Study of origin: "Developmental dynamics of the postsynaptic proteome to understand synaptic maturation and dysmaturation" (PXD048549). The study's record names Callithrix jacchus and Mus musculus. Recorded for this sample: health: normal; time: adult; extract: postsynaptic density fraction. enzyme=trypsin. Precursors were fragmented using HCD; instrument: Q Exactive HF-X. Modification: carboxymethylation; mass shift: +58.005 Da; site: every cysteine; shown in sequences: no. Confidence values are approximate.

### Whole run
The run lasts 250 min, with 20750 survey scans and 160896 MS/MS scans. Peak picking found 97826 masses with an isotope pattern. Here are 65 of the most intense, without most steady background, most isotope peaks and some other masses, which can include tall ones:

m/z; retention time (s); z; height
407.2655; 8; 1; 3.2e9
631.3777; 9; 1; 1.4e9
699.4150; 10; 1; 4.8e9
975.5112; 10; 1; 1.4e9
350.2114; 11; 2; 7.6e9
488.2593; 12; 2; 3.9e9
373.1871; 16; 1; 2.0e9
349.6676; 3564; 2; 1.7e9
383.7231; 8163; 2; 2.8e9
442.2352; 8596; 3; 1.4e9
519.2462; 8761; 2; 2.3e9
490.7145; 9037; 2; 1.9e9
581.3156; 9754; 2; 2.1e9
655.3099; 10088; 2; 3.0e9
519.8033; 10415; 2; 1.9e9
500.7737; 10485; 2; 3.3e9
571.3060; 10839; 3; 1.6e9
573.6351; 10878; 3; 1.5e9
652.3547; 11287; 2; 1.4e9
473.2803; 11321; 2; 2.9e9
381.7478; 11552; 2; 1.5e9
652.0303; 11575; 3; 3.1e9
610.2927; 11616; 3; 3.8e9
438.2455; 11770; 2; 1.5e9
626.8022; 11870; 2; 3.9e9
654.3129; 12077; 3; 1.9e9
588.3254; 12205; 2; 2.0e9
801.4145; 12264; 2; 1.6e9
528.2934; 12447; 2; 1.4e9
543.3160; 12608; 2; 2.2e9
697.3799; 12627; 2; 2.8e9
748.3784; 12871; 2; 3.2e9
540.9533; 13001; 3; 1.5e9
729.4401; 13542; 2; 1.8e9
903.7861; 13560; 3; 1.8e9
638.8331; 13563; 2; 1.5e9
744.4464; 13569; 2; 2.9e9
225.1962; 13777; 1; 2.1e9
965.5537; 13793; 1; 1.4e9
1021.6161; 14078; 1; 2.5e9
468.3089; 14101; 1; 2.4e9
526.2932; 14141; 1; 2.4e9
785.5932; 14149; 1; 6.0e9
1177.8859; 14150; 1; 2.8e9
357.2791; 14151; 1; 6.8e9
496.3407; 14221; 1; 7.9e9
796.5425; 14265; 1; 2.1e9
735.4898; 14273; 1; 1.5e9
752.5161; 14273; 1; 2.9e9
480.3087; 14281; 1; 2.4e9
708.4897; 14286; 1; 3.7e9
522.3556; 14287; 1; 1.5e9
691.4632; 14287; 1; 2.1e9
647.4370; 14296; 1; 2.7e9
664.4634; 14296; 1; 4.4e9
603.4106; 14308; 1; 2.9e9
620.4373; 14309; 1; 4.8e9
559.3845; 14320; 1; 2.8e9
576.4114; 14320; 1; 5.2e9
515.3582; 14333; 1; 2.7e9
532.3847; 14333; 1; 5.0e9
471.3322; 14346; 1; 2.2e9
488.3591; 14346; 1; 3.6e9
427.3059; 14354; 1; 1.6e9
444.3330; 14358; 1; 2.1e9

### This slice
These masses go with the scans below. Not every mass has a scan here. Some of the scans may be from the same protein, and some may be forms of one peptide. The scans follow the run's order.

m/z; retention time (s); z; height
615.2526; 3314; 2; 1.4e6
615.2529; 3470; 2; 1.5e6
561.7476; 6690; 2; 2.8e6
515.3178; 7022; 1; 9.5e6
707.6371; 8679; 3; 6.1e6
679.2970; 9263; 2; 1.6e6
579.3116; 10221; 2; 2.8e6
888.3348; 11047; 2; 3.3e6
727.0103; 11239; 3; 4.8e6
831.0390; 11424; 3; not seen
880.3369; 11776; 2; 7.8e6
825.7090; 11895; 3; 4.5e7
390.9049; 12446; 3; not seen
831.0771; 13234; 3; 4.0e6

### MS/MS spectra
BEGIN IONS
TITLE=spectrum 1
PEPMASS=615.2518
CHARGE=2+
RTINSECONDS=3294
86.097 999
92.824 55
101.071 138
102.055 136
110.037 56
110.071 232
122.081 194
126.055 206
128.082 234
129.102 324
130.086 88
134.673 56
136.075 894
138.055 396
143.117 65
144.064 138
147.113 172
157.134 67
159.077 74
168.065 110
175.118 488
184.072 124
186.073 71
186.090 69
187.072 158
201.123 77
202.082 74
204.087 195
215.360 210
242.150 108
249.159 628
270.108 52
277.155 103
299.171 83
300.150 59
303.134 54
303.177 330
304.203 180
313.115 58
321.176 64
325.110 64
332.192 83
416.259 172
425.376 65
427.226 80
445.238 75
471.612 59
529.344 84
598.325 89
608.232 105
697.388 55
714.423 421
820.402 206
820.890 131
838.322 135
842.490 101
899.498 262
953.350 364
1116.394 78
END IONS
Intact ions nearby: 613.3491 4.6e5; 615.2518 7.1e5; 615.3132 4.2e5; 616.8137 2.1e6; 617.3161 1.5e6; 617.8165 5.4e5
Best candidate: LYDTECDNAK (firm)
What each peak is: imm(L/I) 86.097; imm(E) 102.055; y1-H2O 129.102; y1-NH3 130.086; imm(Y) 136.075; y1 147.113; y2-NH3 201.123; a2 249.159; b2 277.155; y3 332.192; y5 608.232; y7 838.322; y8 953.350

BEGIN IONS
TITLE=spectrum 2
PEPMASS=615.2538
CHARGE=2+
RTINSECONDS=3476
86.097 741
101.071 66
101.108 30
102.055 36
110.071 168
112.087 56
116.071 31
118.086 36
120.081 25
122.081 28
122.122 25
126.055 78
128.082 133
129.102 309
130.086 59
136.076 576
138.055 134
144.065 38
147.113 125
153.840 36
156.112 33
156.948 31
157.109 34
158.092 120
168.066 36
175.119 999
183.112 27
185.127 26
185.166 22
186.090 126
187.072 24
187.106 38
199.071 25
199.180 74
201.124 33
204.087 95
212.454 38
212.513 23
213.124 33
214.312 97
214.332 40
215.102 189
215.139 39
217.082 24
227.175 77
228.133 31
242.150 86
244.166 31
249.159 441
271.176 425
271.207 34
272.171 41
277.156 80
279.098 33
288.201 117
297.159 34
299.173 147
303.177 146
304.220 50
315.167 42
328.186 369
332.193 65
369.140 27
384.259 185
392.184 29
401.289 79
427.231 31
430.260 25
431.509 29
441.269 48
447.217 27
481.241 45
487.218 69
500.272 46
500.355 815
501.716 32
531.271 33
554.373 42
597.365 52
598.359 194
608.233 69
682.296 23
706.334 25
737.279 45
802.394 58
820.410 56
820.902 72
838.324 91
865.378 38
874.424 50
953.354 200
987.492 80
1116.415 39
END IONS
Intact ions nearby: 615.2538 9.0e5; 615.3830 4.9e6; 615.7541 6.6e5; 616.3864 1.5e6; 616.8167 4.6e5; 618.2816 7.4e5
Same precursor as scan 1, but 3 min later. Recurring here: scan 1's b2, y1, y3, y5, y7 and y8.
Best candidate: LYDTECDNAK (firm)
What each peak is: imm(L/I) 86.097; imm(K) 101.108; imm(E) 102.055; y1-H2O 129.102; y1-NH3 130.086; imm(Y) 136.076; y1 147.113; y2-NH3 201.124; a2 249.159; b2 277.156; y3-NH3 315.167; y3 332.193; y6²⁺ 369.140; b3 392.184; y4 447.217; y5 608.233; y6 737.279; y7 838.324; y8 953.354; y9 1116.415

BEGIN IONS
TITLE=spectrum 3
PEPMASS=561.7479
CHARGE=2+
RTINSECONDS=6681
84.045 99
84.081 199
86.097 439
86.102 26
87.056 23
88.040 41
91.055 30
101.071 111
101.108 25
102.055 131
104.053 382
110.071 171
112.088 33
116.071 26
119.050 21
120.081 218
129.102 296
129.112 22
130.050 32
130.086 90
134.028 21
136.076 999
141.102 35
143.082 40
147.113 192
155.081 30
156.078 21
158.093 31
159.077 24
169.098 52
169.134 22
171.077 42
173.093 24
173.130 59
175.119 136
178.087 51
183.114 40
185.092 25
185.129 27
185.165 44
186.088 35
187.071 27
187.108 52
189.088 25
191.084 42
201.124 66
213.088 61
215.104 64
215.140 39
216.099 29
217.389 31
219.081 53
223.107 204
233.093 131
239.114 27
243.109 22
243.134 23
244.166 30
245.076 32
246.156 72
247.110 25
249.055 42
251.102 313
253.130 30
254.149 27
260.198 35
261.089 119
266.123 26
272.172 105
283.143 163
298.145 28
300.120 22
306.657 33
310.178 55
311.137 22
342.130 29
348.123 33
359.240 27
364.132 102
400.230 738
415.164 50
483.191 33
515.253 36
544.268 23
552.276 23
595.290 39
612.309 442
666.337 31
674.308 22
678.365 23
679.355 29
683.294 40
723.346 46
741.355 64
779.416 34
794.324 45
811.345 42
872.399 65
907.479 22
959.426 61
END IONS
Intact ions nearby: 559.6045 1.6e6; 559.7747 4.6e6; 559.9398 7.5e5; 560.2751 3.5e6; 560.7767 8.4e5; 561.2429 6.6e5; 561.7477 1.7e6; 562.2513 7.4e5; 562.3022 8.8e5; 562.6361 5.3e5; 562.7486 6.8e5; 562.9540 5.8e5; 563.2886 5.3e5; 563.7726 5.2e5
Best candidate: YSMEPDPAGR (firm)
What each peak is: imm(E-H2O) 84.045; imm(D) 88.040; imm(E) 102.055; imm(M) 104.053; imm(R-NH3) 112.088; imm(R) 129.112; imm(Y) 136.076; int(PA-CO) 141.102; y1-NH3 158.093; int(PA) 169.098; y1 175.119; int(PD-CO) 185.092; int(SM-CO) 191.084; int(PD) 213.088; int(SM) 219.081; a2 223.107; b2-H2O 233.093; b2 251.102; int(ME) 261.089; y6-NH3²⁺ 298.145; y6²⁺ 306.657; int(EPD) 342.130; int(SME) 348.123; b3-H2O 364.132; y4 400.230; y5 515.253; y6-NH3 595.290; y6 612.309; y7-H2O 723.346; y7 741.355; y8 872.399; y9 959.426

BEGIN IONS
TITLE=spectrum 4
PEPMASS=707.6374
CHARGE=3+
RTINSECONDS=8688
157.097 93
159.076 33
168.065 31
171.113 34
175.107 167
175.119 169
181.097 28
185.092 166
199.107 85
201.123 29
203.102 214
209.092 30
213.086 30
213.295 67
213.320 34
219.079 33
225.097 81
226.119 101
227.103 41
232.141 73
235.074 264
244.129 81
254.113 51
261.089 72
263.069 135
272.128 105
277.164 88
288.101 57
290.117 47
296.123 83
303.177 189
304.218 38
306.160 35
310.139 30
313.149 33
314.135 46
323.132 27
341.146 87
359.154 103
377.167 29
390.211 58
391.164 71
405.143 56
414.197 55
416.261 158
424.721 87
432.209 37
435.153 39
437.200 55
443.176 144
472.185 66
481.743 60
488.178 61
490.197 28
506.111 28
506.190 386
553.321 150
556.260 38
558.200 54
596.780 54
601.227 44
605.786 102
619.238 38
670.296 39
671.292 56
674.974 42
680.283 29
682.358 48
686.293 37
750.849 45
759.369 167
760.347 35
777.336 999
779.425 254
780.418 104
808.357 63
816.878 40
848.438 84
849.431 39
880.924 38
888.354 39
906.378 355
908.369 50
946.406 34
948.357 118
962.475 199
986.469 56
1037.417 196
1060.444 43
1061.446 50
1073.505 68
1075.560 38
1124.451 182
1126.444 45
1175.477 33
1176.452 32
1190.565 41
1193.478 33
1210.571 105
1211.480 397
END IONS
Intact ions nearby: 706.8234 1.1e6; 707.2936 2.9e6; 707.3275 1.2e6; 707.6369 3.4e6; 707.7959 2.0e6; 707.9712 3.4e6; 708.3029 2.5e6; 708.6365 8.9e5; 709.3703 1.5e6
Best candidate: TCKDPTEDINS(ph)PEHIQR (firm)
What each peak is: y1 175.119; a2 235.074; b2 263.069; y4²⁺ 277.164; int(DPT-H2O) 296.123; y2 303.177; int(DPT) 314.135; y6²⁺ 390.211; b3 391.164; int(CKD) 405.143; y3 416.261; y7-H3PO4²⁺ 424.721; int(DPTE) 443.176; y8-H3PO4²⁺ 481.743; b4-H2O 488.178; b4 506.190; y4 553.321; int(PTEDI) 556.260; b12-H3PO4²⁺ 671.292; precursor-H3PO4³⁺ 674.974; y5 682.358; y13-H3PO4²⁺ 759.369; y6 779.425; y13²⁺ 808.357; y14-H3PO4²⁺ 816.878; y7-H3PO4 848.438; y15-H3PO4²⁺ 880.924; y7 946.406; b8 948.357; y8-H3PO4 962.475; y8 1060.444; b9 1061.446; y9-H3PO4 1075.560; b10 1175.477

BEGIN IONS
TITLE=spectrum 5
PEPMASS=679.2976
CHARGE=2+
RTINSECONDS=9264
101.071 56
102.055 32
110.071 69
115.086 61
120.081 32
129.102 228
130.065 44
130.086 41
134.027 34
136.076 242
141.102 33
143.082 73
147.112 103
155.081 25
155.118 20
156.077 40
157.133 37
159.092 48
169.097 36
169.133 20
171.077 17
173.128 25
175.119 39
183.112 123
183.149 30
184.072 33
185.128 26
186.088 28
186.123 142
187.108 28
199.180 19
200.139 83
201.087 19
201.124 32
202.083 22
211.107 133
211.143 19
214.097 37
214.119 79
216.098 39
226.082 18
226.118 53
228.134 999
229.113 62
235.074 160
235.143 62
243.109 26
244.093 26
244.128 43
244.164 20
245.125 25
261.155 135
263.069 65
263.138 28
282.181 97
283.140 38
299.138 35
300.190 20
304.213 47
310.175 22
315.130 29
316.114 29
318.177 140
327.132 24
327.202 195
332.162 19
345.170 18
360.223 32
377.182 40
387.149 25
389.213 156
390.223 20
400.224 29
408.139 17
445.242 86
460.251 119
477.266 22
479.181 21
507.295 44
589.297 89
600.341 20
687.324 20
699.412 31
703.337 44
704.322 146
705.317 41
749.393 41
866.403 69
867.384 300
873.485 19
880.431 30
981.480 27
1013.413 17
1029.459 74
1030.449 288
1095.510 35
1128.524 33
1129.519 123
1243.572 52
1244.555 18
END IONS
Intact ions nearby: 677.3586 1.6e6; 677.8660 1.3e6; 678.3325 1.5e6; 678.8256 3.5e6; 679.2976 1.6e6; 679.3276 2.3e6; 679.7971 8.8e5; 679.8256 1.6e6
Best candidate: TCNTMNQFVNK (good)
What each peak is: imm(Q) 101.071; imm(F) 120.081; y1-H2O 129.102; y1-NH3 130.086; y1 147.112; a2 235.074; y2-NH3 244.128; y2 261.155; b2 263.069; y5²⁺ 318.177; y3 360.223; y4 507.295; y6 749.393; y7 880.431; y8 981.480

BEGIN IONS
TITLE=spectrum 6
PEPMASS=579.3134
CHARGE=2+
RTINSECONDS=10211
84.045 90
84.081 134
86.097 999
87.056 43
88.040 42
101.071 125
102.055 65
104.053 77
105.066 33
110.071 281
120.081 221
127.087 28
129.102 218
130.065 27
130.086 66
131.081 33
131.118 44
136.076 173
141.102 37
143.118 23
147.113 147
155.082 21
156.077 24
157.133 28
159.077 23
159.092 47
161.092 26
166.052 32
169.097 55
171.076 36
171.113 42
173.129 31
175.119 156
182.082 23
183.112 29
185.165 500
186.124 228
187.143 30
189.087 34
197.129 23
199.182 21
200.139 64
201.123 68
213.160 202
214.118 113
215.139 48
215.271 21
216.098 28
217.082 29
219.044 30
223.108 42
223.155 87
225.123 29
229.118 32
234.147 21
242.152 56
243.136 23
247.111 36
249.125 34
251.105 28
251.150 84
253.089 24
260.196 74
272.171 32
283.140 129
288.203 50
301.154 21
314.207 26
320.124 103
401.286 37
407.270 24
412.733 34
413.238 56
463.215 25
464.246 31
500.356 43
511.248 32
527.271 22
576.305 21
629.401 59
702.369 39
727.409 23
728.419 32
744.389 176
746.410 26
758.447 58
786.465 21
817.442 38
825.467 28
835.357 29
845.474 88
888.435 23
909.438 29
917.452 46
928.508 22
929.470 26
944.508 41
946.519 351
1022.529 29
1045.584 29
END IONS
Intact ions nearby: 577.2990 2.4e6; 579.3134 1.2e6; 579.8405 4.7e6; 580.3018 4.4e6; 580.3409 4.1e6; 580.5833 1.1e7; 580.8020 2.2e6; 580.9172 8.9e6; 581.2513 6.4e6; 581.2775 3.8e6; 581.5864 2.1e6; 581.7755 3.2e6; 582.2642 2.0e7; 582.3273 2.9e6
Best candidate: NVSIPALNDSK (firm)
What each peak is: imm(K-NH3) 84.081; imm(L/I) 86.097; a1 87.056; imm(D) 88.040; y1-H2O 129.102; y1-NH3 130.086; y1 147.113; a2 186.124; b2 214.118; y2 234.147; b3-H2O 283.140; b3 301.154; y4 463.215; y9-NH3²⁺ 464.246; y5 576.305; y7 744.389; y9 944.508
Likely co-fragmented peptide: IVTSEEVIIR, 2+, precursor 579.84. Ions: y1 175.119; b2 213.160; y2 288.203; b3 314.207; y3 401.286; y4 500.356; y5 629.401; y6 758.447; y7 845.474; y8 946.519

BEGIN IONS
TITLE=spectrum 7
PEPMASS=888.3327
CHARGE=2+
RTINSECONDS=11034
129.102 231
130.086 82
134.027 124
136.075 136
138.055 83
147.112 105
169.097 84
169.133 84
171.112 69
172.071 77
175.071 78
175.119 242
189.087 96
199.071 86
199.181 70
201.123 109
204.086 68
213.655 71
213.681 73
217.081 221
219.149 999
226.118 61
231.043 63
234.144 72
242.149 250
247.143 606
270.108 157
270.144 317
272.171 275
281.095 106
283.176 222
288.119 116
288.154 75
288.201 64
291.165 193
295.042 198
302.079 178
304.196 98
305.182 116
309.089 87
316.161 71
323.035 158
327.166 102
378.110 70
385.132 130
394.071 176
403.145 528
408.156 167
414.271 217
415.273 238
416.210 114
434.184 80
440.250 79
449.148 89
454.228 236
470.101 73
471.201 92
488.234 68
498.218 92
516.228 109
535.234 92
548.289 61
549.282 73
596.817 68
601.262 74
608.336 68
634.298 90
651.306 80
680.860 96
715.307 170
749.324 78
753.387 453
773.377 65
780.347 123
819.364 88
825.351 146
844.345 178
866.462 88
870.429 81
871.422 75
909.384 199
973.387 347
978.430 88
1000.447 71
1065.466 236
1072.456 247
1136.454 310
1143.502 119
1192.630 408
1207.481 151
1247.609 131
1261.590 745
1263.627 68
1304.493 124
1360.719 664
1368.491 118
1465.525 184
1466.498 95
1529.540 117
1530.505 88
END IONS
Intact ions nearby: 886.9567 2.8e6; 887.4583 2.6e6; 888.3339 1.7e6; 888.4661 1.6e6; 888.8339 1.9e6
Best candidate: VFCCAYEENM(ox)YGSK (firm)
What each peak is: y1-H2O 129.102; y1-NH3 130.086; imm(Y) 136.075; y1 147.112; a2 219.149; y2 234.144; b2 247.143; y3 291.165; int(CCA) 394.071; b3 408.156; y4 454.228; int(FCC) 470.101; y5 601.262; y6-CH4SO 651.306; y6 715.307; y7-CH4SO 780.347; y7 844.345; y8 973.387; y9-CH4SO 1072.456; y9 1136.454; y10 1207.481; y11 1368.491; y12-CH4SO 1465.525
Likely co-fragmented peptide: DTADLPVSTQDVTGDDK, 2+, precursor 888.91. Ions: b2 217.081; b3 288.119; b4 403.145; y4 434.184; b5 516.228; y5 535.234; y6 634.298; y7 749.324; y9 978.430; y10 1065.466; y12 1261.590

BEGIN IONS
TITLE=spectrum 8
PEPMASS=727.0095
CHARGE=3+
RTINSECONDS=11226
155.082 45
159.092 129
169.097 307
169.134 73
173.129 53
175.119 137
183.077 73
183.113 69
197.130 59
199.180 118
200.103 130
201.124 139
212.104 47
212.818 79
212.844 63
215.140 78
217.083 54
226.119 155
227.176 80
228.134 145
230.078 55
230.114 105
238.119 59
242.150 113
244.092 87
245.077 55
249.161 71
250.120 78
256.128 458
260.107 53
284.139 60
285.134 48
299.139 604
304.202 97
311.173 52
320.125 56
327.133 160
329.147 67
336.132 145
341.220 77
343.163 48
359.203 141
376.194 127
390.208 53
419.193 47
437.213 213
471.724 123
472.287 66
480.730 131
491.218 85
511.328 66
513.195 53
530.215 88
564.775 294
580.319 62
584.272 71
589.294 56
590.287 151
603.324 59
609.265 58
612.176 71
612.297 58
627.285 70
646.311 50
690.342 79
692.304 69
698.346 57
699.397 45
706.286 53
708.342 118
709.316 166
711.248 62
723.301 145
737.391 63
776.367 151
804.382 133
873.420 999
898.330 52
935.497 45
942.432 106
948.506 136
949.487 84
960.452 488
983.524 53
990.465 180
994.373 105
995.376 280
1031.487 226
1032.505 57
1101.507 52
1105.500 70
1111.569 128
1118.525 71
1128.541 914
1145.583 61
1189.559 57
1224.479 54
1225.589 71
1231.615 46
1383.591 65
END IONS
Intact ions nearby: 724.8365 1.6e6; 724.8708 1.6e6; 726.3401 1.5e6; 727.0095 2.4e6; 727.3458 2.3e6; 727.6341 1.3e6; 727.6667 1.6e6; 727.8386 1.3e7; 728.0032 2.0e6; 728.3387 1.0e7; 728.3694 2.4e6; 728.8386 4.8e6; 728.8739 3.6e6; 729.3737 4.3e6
Best candidate: N(deam)HLDQNPQLQWNTTEPSR (fair)
What each peak is: imm(W) 159.092; y1 175.119; y3 359.203; y5 589.294; b5 609.265; y6 690.342; b6-NH3 706.286; b6 723.301; y7 804.382; y8 990.465; y17²⁺ 1032.505; y9-NH3 1101.507; y9 1118.525; b10 1189.559; y10 1231.615

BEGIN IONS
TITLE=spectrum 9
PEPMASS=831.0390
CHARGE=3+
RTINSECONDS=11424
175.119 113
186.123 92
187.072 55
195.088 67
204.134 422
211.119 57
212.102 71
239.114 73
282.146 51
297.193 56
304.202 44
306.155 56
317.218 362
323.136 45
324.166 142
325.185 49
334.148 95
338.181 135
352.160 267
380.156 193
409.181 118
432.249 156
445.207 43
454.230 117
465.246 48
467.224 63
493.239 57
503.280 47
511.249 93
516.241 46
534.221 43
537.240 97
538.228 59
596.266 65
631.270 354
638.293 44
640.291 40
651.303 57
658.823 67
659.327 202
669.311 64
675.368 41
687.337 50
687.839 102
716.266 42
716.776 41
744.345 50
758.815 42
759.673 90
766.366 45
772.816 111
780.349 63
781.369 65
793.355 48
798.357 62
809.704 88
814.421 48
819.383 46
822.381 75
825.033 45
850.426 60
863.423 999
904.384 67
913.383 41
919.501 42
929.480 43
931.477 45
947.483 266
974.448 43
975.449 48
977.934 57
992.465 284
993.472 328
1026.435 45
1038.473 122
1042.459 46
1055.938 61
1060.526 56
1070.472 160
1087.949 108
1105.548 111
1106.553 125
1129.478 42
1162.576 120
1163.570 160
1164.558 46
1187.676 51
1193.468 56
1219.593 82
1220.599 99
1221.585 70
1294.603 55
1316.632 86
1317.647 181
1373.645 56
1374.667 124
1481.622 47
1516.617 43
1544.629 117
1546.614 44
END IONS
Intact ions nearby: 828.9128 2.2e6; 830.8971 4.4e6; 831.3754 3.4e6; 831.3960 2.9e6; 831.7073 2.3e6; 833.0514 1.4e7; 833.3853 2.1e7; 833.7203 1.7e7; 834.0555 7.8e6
Best candidate: (ac)-ATHGQTCARPM(ox)CIPPSYADLGK (firm)
What each peak is: y2-H2O 186.123; y2 204.134; int(PPS) 282.146; y3 317.218; a3 324.166; b3-H2O 334.148; b3 352.160; b4 409.181; y4 432.249; int(PPSY) 445.207; y9-H2O²⁺ 465.246; y5 503.280; int(PPSYA) 516.241; int(PSYAD) 534.221; b5 537.240; int(PPSYAD) 631.270; b6 638.293; b12²⁺ 716.266; y20³⁺ 759.673; b13²⁺ 772.816; y21³⁺ 793.355; precursor-CH4SO³⁺ 809.704; precursor-H2O³⁺ 825.033; y8 850.426; b16-H2O²⁺ 904.384; b16²⁺ 913.383; y9-H2O 929.480; y9 947.483; y17²⁺ 977.934; b9 1026.435; y19-CH4SO²⁺ 1038.473; y19²⁺ 1070.472; b19²⁺ 1087.949; y11 1221.585; b13 1544.629

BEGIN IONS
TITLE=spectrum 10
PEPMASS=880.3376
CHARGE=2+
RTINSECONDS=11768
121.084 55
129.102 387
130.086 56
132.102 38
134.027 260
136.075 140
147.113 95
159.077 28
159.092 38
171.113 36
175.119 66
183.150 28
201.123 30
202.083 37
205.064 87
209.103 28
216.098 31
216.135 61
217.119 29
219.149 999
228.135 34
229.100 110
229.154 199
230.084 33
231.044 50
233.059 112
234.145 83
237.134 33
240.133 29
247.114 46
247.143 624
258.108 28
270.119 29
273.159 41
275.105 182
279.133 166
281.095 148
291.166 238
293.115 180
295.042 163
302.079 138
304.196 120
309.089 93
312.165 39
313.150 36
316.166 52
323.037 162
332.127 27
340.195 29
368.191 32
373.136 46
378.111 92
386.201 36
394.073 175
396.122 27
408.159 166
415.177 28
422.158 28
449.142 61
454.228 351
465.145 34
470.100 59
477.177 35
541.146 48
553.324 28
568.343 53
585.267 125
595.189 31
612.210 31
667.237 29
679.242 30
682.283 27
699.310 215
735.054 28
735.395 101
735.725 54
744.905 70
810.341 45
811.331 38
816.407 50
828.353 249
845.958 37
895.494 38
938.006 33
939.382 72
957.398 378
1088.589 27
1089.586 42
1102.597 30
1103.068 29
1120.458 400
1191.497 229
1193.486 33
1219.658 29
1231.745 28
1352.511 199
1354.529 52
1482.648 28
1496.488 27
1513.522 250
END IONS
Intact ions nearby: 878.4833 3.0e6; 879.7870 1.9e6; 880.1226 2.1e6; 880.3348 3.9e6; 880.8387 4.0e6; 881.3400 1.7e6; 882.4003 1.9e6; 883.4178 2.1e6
Against scan 7, the neutral mass is about 15.99 Da lighter. Recurring here: that scan's b2, b3, y1, y2, y3 and y4. Moved by the same mass: scan 7's y5 to 585.267, y6 to 699.310, y7 to 828.353, y8 to 957.398, y9 to 1120.458.
Best candidate: VFCCAYEENMYGSK (firm)
What each peak is: y1-H2O 129.102; y1-NH3 130.086; imm(Y) 136.075; y1 147.113; int(CA-CO) 205.064; y2-H2O 216.135; y2-NH3 217.119; a2 219.149; int(CA) 233.059; y2 234.145; b2 247.143; int(FC-CO) 281.095; y3 291.166; int(YE) 293.115; int(CC-CO) 295.042; int(FC) 309.089; int(CC) 323.037; int(EEN) 373.136; int(CCA) 394.073; int(CAY) 396.122; b3 408.159; int(YEE) 422.158; y4 454.228; y5 585.267; y6-NH3 682.283; y6 699.310; y7-H2O 810.341; y7-NH3 811.331; y7 828.353; y8-H2O 939.382; y8 957.398; y9 1120.458; y10 1191.497; y11 1352.511; y12-NH3 1496.488; y12 1513.522

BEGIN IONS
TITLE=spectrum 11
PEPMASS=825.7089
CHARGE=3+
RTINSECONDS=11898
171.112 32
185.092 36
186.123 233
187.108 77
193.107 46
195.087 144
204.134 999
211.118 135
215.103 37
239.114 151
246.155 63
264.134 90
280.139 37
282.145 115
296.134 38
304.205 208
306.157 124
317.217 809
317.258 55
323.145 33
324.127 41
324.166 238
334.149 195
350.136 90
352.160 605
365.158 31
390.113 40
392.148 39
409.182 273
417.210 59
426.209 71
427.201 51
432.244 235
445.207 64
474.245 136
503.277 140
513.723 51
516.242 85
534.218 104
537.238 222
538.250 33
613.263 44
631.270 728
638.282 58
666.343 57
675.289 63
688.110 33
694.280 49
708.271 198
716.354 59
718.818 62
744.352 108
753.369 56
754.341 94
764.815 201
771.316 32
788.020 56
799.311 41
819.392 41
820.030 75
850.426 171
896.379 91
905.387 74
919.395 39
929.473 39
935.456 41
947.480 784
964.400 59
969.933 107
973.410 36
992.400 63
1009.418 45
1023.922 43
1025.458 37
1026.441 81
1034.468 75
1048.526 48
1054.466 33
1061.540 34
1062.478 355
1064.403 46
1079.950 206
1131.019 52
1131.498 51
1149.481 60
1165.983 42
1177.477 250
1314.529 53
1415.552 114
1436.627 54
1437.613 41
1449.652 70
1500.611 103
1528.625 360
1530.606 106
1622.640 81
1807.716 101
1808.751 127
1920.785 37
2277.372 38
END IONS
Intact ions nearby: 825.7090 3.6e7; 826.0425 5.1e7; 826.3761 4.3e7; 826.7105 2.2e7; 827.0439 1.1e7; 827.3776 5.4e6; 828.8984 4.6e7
Compared with scan 9, this peptide measures about 15.99 Da lighter. Shared peaks include scan 9's b6, b9, y2, y3, y4, y5, y8 and y9. Shifted by that mass, divided by the ion's charge: scan 9's b12²⁺ to 708.271, b13 to 1528.625, b13²⁺ to 764.815, b16²⁺ to 905.387, b19²⁺ to 1079.950.
Best candidate: (ac)-ATHGQTCARPMCIPPSYADLGK (firm)
What each peak is: int(LG) 171.112; int(PS) 185.092; y2-H2O 186.123; a2 187.108; int(HG) 195.087; y2 204.134; int(TH-CO) 211.118; b2 215.103; int(TH) 239.114; int(PPS-H2O) 264.134; int(PPS) 282.145; int(THG) 296.134; y3 317.217; int(HGQ) 323.145; a3 324.166; b3-H2O 334.149; int(YAD) 350.136; b3 352.160; int(PMC) 390.113; b4 409.182; y8-NH3²⁺ 417.210; y4 432.244; int(PPSY) 445.207; y9²⁺ 474.245; y5 503.277; b9²⁺ 513.723; int(PPSYA) 516.242; int(PSYAD) 534.218; b5 537.238; int(PPSYAD) 631.270; b6 638.282; y6 666.343; b12²⁺ 708.271; y7 753.369; y20³⁺ 754.341; b13²⁺ 764.815; y21³⁺ 788.020; b7 799.311; precursor-NH3³⁺ 820.030; y8 850.426; b16-H2O²⁺ 896.379; b16²⁺ 905.387; y9-H2O 929.473; y9 947.480; y17²⁺ 969.933; b9-NH3 1009.418; y18-NH3²⁺ 1025.458; b9 1026.441; y19²⁺ 1062.478; b19²⁺ 1079.950; y20²⁺ 1131.019; b12 1415.552; y13 1449.652; b13 1528.625

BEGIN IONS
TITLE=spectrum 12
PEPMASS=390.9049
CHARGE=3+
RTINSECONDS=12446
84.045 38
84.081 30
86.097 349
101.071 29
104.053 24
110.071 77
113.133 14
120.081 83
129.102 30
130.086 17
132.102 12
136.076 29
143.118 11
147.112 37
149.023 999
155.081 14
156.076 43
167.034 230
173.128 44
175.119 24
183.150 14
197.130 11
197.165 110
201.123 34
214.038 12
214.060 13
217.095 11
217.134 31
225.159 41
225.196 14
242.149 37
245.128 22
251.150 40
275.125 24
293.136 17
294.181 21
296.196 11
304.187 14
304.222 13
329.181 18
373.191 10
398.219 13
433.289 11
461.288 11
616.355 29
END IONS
Best candidate: LSLQLPILHH (tentative)
What each peak is: imm(Q-NH3) 84.045; imm(L/I) 86.097; imm(Q) 101.071; imm(H) 110.071; y1 156.076; a2 173.128; b2 201.123; y2-H2O 275.125; y2 293.136; b3-H2O 296.196; int(SLQ) 329.181; int(PILH) 461.288; y5 616.355

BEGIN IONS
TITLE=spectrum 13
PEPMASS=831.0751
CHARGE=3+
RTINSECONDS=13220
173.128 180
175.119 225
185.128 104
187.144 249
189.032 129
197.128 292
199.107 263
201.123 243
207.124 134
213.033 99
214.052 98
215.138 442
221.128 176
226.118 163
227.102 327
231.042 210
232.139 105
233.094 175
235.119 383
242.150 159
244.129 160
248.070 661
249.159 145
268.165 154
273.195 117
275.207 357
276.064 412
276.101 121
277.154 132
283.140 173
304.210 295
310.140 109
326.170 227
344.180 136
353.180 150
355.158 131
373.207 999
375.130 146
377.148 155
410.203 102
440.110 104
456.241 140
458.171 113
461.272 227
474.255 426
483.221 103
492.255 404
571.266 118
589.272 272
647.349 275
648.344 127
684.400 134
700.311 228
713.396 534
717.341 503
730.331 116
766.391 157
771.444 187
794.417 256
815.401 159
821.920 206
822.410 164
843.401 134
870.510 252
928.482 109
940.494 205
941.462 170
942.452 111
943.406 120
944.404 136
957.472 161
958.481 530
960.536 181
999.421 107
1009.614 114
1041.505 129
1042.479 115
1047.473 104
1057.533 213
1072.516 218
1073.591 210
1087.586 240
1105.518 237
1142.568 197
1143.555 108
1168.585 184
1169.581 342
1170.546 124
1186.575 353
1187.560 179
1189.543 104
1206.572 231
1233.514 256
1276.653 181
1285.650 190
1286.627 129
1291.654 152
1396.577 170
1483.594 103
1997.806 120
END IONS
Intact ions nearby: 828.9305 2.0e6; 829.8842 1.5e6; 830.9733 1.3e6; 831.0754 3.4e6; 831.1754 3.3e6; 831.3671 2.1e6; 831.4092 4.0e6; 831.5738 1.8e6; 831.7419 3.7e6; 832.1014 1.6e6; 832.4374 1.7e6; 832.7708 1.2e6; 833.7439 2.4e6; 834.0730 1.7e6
Best candidate: ITELDKDLEEVTM(ox)QLQDTPEK (firm)
What each peak is: a2 187.144; b2-H2O 197.128; b2 215.138; b3-H2O 326.170; b3 344.180; y3 373.207; int(TM(ox)Q) 377.148; y4-H2O 456.241; y4 474.255; y5-H2O 571.266; y5 589.272; y6-NH3 700.311; y6 717.341; b7 815.401; b8 928.482; y8-NH3 941.462; y8 958.481; b9 1057.533; y9 1105.518; y10-CH4SO 1142.568; b10-H2O 1168.585; b10 1186.575; y10-NH3 1189.543; y10 1206.572; b11 1285.650

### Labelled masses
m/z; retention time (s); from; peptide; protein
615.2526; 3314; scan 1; LYDTECDNAK; GABBR2
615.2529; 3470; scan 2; LYDTECDNAK; GABBR2
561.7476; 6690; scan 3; YSMEPDPAGR; GABBR2
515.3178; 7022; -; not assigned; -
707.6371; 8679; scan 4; TCKDPTEDINS(ph)PEHIQR; GABBR2
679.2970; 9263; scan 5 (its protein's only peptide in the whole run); TCNTMNQFVNK; Cops6 (rests on one peptide)
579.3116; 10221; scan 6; NVSIPALNDSK; GABBR2
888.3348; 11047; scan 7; VFCCAYEENM(ox)YGSK; GABBR2
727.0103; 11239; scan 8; N(deam)HLDQNPQLQWNTTEPSR (uncertain); GABBR2, if the peptide is right
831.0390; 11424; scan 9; (ac)-ATHGQTCARPM(ox)CIPPSYADLGK; VDAC2
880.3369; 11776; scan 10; VFCCAYEENMYGSK; GABBR2
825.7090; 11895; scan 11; (ac)-ATHGQTCARPMCIPPSYADLGK; VDAC2
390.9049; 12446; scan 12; LSLQLPILHH (uncertain); GABBR2, if the peptide is right
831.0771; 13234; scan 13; ITELDKDLEEVTM(ox)QLQDTPEK; GABBR2

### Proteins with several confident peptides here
- Scans 1, 2, 3, 4, 6, 7, 10 and 13: 6 peptides of Gamma-aminobutyric acid type B receptor subunit 2 (GABBR2, A0A2R8M2U4). These scans cover residues 103-112, 263-276, 628-637, 680-690, 802-822 and 874-890 of its 941 residues. Scans 8 and 12 may belong here too.